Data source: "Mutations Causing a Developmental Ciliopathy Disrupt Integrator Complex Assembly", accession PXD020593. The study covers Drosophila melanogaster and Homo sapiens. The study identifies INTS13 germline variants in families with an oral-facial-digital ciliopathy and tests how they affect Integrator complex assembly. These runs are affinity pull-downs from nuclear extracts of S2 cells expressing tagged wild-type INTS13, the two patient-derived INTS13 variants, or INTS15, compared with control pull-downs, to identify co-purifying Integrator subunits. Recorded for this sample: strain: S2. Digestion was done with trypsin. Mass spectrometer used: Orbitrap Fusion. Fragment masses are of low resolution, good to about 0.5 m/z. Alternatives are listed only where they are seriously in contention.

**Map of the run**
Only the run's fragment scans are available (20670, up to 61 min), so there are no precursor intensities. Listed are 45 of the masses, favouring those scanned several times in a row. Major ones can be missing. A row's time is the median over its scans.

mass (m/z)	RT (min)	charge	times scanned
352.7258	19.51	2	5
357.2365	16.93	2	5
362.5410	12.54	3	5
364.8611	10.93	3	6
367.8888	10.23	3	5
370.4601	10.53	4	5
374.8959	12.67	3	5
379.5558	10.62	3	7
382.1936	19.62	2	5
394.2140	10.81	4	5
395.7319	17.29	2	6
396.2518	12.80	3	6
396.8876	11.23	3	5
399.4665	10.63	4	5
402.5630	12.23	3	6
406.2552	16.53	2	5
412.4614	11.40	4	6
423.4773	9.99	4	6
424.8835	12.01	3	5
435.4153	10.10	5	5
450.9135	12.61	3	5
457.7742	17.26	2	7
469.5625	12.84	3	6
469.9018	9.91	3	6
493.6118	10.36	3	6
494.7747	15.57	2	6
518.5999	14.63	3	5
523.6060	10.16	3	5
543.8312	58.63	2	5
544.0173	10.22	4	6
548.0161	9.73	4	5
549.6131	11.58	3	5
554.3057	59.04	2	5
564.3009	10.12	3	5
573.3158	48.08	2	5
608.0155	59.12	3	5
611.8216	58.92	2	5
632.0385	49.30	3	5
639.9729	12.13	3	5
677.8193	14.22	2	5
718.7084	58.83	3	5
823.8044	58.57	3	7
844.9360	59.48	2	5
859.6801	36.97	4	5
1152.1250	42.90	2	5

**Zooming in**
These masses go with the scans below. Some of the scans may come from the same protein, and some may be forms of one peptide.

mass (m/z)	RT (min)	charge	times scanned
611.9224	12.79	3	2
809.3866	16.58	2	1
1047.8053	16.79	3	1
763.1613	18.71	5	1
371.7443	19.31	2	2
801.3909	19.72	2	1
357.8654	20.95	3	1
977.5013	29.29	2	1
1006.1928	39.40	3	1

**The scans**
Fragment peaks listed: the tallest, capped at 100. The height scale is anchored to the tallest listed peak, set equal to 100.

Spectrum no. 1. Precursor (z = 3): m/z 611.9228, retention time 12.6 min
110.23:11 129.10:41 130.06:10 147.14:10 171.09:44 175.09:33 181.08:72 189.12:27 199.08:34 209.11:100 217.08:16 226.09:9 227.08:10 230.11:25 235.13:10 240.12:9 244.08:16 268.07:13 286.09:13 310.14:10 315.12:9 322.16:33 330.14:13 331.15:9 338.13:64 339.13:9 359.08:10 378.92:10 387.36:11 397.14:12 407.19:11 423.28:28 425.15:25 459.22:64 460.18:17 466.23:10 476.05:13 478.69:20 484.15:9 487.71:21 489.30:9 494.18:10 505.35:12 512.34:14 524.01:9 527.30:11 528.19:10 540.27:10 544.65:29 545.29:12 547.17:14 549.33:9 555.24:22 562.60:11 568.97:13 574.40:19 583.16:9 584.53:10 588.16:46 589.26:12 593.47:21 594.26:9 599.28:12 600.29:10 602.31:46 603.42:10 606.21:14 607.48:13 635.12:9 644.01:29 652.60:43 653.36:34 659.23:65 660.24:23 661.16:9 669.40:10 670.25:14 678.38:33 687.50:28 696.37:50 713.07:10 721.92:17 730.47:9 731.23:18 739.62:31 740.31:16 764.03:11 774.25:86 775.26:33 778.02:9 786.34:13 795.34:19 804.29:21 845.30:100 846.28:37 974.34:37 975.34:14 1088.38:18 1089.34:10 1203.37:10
Fragment matches: 175.09: y1 | 322.16: y2 | 459.22: y3 | 659.23: y5 | 774.25: y6 | 845.30: y7 | 423.28: y7++ | 974.34: y8 | 487.71: y8++ | 1088.38: y9 | 544.65: y9++ | 1203.37: y10 | 602.31: y10++ | 652.60: y11++ | 696.37: y12++ | 739.62: y13++ | 804.29: y14++ | 227.08: b2 | 199.08: a2 | 588.16: y4 or b11++ | 460.18: y3 13C | 660.24: y5 13C | 775.26: y6 13C | 846.28: y7 13C | 975.34: y8 13C | 1089.34: y9 13C
Likeliest peptide: EPESSTDNEADAEHFR, firm, 99%

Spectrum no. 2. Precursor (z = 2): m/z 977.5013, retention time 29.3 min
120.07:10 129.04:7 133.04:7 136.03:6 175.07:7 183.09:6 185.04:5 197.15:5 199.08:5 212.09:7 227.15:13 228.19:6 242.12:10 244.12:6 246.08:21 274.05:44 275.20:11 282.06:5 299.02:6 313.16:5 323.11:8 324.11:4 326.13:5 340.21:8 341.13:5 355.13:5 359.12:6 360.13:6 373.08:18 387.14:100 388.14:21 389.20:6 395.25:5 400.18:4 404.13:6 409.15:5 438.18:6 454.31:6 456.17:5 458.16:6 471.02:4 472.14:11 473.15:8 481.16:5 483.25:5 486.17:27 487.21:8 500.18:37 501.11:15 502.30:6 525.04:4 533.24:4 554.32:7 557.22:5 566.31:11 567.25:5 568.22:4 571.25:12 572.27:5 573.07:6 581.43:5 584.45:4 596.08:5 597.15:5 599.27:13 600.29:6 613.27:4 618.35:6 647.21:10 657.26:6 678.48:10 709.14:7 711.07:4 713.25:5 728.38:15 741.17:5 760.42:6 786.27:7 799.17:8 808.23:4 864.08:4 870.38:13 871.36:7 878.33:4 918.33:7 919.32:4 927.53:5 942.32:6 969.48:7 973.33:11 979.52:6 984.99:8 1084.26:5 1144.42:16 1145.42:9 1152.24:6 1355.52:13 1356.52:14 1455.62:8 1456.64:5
Fragment matches: 404.13: y4 | 533.24: y5 | 647.21: y6 | 760.42: y7 | 918.33: y9 | 1144.42: y11 | 1355.52: y13 | 678.48: y13++ | 274.05: b2 | 387.14: b3 | 500.18: b4 | 599.27: b5 | 129.04: y1-H2O | 133.04: a1 | 246.08: a2 | 359.12: a3 | 472.14: a4 | 571.25: a5 | 388.14: b3 13C | 501.11: b4 13C | 600.29: b5 13C | 919.32: y9 13C | 1145.42: y11 13C | 1356.52: y13 13C
Likeliest peptide: C[Carbamidomethyl]LLIVPNPESALNEEAGK, firm, 99%

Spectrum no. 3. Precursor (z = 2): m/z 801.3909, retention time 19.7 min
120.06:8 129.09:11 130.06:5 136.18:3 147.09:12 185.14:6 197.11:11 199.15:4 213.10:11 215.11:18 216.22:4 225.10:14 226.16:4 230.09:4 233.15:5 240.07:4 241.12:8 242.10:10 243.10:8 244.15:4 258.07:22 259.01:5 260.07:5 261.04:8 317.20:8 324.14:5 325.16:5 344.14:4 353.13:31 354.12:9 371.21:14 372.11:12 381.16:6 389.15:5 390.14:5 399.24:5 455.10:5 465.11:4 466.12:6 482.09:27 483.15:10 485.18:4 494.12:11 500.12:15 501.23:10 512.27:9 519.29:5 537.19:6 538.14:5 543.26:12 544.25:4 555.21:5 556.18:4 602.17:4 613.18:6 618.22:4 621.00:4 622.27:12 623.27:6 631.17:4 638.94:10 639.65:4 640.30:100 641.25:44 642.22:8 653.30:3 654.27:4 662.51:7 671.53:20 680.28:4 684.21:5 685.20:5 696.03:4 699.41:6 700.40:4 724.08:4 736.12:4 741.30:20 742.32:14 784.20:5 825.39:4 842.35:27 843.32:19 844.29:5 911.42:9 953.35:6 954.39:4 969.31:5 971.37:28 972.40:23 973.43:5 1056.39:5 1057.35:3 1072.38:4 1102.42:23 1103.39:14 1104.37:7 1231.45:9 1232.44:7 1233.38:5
Fragment matches: 147.09: y1 | 260.07: y2 | 317.20: y3 | 543.26: y5 | 640.30: y6 | 741.30: y7 | 842.35: y8 | 971.37: y9 | 1102.42: y10 | 1231.45: y11 | 500.12: b4 | 631.17: b5 | 129.09: y1-H2O | 242.10: y2-H2O | 622.27: y6-H2O | 825.39: y8-NH3 | 953.35: y9-H2O | 225.10: b2-H2O | 353.13: b3-H2O | 482.09: b4-H2O | 613.18: b5-H2O | 215.11: a2 | 371.21: b3 or y7++ | 544.25: y5 13C | 641.25: y6 13C | 1103.39: y10 13C | 1232.44: y11 13C
Likeliest peptide: ELQEMETTPPEGIK, firm, 99%

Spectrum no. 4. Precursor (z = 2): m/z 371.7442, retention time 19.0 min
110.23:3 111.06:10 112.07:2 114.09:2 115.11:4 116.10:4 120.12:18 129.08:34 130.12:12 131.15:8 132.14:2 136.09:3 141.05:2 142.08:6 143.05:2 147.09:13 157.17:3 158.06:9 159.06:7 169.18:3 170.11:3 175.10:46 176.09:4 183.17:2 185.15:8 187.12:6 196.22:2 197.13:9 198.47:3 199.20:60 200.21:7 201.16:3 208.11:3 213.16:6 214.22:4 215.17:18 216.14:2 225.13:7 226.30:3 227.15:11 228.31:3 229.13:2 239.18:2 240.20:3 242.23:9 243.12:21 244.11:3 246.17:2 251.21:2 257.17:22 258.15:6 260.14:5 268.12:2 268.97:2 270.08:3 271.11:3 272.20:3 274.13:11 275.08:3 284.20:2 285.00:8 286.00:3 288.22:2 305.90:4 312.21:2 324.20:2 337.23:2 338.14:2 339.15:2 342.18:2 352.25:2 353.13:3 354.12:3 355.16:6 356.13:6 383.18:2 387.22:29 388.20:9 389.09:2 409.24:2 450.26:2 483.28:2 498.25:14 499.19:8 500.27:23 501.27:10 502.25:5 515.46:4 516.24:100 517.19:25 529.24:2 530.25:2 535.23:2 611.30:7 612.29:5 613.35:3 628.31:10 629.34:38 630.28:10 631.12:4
Fragment matches: no ion series assigned
Likeliest peptide: unidentified

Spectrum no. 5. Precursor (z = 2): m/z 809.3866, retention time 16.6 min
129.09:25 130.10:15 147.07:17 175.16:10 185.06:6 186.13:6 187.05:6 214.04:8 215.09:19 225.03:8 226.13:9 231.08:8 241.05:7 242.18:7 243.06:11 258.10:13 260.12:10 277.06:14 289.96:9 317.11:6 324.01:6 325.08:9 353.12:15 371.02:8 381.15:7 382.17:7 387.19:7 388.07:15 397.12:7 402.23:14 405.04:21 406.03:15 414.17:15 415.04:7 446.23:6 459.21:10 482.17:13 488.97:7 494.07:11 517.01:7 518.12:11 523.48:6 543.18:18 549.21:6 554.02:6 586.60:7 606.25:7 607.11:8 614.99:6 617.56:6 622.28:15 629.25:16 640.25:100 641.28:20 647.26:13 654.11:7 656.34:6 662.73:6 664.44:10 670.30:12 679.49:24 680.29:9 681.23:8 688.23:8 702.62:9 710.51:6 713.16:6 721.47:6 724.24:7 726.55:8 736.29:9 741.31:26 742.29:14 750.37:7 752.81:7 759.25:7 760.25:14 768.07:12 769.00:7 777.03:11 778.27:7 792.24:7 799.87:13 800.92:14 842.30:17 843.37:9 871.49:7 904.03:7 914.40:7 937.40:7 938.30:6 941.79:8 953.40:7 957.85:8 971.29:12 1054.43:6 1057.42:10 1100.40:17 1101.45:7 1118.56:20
Compared with scan 3, the neutral mass is about 15.99 Da heavier. Recurring here: that scan's y1, y2, y3, y5, y6, y7, y8 and y9. Moved by the same mass: that scan's b5 to 647.26, y10 to 1118.56.
Fragment matches: 147.07: y1 | 260.12: y2 | 317.11: y3 | 446.23: y4 | 543.18: y5 | 640.25: y6 | 741.31: y7 | 842.30: y8 | 971.29: y9 | 1118.56: y10 | 688.23: y12++ | 243.06: b2 | 647.26: b5 | 129.09: y1-H2O | 242.18: y2-H2O | 622.28: y6-H2O | 724.24: y7-NH3 | 953.40: y9-H2O | 1100.40: y10-H2O | 225.03: b2-H2O | 353.12: b3-H2O | 482.17: b4-H2O | 629.25: b5-H2O | 759.25: b6-NH3 | 1057.42: b9-H2O | 215.09: a2 | 641.28: y6 13C | 742.29: y7 13C | 843.37: y8 13C
Likeliest peptide: ELQEM[Oxidation]ETTPPEGIK, firm, 99%

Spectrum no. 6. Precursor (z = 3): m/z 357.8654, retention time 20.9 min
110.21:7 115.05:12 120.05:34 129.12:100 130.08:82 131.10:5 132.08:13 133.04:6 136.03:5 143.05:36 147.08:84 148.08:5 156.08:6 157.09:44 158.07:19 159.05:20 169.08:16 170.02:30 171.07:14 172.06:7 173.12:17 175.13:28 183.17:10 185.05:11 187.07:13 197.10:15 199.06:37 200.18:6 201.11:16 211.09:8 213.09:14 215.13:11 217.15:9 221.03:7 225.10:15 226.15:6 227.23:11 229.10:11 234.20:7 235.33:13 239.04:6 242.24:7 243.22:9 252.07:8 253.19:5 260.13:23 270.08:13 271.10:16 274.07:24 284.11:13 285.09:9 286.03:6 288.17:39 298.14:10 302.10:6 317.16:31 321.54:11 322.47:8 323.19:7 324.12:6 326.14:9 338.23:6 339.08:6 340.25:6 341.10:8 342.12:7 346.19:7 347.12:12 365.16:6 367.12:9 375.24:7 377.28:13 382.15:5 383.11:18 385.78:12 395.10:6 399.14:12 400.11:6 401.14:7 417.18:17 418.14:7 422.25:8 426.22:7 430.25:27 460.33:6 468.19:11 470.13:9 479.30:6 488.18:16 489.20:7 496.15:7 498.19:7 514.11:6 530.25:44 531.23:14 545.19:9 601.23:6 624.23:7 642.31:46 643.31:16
Fragment matches: 147.08: y1 | 260.13: y2 | 317.16: y3 | 545.19: y5 | 642.31: y6 | 385.78: y7++ | 302.10: b2 | 129.12: y1-H2O | 284.11: b2-H2O | 274.07: a2 | 321.54: b5++ or y6++ | 430.25: y4 or b3 | 159.05: immonium W | 643.31: y6 13C
Likeliest peptide: DWKPDLGIK, firm, 99%

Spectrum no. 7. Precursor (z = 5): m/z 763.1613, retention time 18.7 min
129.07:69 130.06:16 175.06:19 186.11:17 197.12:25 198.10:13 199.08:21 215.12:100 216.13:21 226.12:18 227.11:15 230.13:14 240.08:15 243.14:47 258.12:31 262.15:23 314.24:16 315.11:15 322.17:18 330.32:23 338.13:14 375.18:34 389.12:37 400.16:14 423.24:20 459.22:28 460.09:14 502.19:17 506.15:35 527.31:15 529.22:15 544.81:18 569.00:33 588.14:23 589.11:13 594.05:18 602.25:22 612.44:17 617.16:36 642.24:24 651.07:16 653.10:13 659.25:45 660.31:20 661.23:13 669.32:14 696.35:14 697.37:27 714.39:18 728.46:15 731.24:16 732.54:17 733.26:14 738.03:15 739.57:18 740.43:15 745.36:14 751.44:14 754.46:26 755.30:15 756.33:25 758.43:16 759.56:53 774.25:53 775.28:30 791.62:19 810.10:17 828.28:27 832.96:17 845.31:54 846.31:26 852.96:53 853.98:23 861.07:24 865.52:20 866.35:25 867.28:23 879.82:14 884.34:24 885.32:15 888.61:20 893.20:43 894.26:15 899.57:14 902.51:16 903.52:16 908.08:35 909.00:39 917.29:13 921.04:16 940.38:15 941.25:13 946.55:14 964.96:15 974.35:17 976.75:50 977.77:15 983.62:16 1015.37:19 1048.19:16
Fragment matches: 175.06: y1 | 322.17: y2 | 459.22: y3 | 588.14: y4 | 659.25: y5 | 774.25: y6 | 845.31: y7 | 974.35: y8 | 852.96: y15++ | 917.29: y16++ | 976.75: y25+++ | 243.14: b2 | 884.34: b8 | 338.13: b3-H2O | 215.12: a2 | 660.31: y5 13C | 775.28: y6 13C | 846.31: y7 13C | 885.32: b8 13C
Likeliest peptide: EIIEGKVDPAEEKPQWKEPESSTDNEADAEHFR picked at isotope +1, firm, 99%

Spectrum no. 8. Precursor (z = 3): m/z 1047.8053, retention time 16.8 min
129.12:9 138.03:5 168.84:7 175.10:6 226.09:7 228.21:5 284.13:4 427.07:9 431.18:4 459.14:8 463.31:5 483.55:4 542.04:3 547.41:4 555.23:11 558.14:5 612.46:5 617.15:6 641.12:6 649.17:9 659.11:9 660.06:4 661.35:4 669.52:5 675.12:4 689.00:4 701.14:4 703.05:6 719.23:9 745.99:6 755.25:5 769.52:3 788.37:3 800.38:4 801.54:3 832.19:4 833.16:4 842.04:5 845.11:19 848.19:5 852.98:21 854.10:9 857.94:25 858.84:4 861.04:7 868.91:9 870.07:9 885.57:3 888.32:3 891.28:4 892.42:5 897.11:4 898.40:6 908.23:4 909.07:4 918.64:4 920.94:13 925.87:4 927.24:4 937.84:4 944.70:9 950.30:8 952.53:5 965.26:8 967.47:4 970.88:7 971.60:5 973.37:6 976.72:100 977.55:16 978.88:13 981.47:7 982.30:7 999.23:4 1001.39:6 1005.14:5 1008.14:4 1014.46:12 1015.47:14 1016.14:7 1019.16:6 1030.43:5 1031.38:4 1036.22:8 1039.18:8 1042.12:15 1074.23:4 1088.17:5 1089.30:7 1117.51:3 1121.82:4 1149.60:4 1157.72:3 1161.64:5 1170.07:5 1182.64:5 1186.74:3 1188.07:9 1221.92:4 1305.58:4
Against scan 1, the neutral mass is about 1307.65 Da heavier. Recurring here: scan 1's y1, y3, y5, y7 and y9.
Fragment matches: 175.10: y1 | 459.14: y3 | 659.11: y5 | 845.11: y7 | 1088.17: y9 | 852.98: y15++ | 976.72: y25+++ | 719.23: b12++ | 555.23: b14+++ | 660.06: y5 13C
Likeliest peptide: VDPAEEKPQWKEPESSTDNEADAEHFR, good, 90%

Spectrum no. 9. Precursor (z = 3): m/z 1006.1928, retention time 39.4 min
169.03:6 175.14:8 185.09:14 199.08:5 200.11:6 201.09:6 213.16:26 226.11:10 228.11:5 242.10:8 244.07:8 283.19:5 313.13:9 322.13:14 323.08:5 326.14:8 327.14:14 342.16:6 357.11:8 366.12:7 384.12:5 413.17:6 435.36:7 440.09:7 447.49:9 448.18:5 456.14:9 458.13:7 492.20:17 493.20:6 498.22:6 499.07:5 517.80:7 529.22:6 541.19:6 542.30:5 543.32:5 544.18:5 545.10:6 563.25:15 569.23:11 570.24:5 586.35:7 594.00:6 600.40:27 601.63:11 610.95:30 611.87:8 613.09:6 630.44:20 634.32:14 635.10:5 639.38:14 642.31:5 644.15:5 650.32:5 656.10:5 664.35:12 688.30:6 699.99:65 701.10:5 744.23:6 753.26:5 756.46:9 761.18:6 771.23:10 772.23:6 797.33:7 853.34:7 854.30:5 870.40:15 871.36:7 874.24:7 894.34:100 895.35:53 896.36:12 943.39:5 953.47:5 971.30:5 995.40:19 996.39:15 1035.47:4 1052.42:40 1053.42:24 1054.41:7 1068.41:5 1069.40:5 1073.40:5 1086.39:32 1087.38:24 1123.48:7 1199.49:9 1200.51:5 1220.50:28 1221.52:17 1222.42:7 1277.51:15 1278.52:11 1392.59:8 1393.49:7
Fragment matches: 175.14: y1 | 322.13: y2 | 492.20: y4 | 563.25: y5 | 634.32: y6 | 797.33: y7 | 894.34: y8 | 995.40: y9 | 1052.42: y10 | 1220.50: y12 | 610.95: y12++ | 1277.51: y13 | 639.38: y13++ | 1392.59: y14 | 213.16: b2 | 326.14: b3 | 440.09: b4 | 569.23: b5 | 771.23: b7 | 870.40: b8 | 971.30: b9 | 1086.39: b10 | 1199.49: b11 | 600.40: b11++ | 664.35: b12++ | 699.99: b13++ | 756.46: b14++ | 1035.47: y10-NH3 | 853.34: b8-NH3 | 953.47: b9-H2O | 1068.41: b10-H2O | 1069.40: b10-NH3 | 185.09: a2 | 493.20: y4 13C | 570.24: b5 13C | 772.23: b7 13C | 871.36: b8 13C | 895.35: y8 13C | 1053.42: y10 13C | 1087.38: b10 13C | 1200.51: b11 13C | 1221.52: y12 13C | 1278.52: y13 13C | 1393.49: y14 13C
Likeliest peptide: VLINESDVTDIQALIDGPAGTPYAAGIFR, firm, 99%

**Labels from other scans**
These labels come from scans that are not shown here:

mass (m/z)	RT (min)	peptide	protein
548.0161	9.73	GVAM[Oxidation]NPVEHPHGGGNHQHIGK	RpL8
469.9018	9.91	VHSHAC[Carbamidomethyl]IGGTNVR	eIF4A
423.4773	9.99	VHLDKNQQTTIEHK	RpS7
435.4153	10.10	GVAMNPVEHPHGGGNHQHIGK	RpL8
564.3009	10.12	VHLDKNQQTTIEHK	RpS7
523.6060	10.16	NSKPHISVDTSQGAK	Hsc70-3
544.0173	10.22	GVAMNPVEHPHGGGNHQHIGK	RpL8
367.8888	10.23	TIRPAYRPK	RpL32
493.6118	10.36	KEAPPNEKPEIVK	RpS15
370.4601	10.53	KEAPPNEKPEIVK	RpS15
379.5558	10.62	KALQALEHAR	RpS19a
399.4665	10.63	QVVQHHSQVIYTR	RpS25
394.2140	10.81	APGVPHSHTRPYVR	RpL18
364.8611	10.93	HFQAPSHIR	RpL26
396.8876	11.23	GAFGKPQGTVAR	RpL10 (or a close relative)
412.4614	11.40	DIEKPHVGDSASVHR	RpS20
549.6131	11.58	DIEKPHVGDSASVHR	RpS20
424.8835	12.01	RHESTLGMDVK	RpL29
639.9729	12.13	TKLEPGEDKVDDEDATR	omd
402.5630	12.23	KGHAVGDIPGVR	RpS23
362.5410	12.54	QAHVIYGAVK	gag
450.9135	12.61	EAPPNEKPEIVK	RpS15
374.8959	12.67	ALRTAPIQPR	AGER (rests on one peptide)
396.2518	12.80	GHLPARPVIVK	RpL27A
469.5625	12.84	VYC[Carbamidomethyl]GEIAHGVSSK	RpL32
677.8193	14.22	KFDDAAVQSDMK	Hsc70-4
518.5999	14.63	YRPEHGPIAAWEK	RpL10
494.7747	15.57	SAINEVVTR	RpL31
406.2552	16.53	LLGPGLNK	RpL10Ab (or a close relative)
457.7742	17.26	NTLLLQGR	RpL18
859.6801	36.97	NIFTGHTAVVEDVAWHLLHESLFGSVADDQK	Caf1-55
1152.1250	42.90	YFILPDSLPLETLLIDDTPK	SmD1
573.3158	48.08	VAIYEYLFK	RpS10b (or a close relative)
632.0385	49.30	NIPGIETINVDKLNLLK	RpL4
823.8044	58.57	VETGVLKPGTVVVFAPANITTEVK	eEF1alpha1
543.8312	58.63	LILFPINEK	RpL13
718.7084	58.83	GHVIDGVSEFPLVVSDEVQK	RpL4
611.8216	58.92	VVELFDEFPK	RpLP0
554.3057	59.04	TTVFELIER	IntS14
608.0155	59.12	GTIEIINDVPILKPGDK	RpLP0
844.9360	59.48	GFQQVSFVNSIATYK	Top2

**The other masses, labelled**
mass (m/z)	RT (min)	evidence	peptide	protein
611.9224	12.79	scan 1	EPESSTDNEADAEHFR	Nap1
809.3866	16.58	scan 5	ELQEM[Oxidation]ETTPPEGIK	CG8188
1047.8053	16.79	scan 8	VDPAEEKPQWKEPESSTDNEADAEHFR	Nap1
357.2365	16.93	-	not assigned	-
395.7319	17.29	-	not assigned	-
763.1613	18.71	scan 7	EIIEGKVDPAEEKPQWKEPESSTDNEADAEHFR picked at isotope +1	Nap1
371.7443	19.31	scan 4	not assigned	-
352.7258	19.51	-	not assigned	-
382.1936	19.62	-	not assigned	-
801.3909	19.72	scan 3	ELQEMETTPPEGIK	CG8188
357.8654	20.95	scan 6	DWKPDLGIK	CG8188
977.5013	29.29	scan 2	C[Carbamidomethyl]LLIVPNPESALNEEAGK	CG8188
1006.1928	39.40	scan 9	VLINESDVTDIQALIDGPAGTPYAAGIFR	CG8188

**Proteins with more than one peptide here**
- Scans 1, 7 and 8: 3 peptides of Nucleosome assembly protein NAP-1 (Nap1, Q24150). These scans cover residues 98-130 of its 370 residues.
- Scans 2, 3, 5, 6 and 9: 4 peptides of Ubiquitin-conjugating enzyme E2 S (CG8188, Q9VX25). These scans cover residues 22-64, 105-113 and 121-138 of its 209 residues.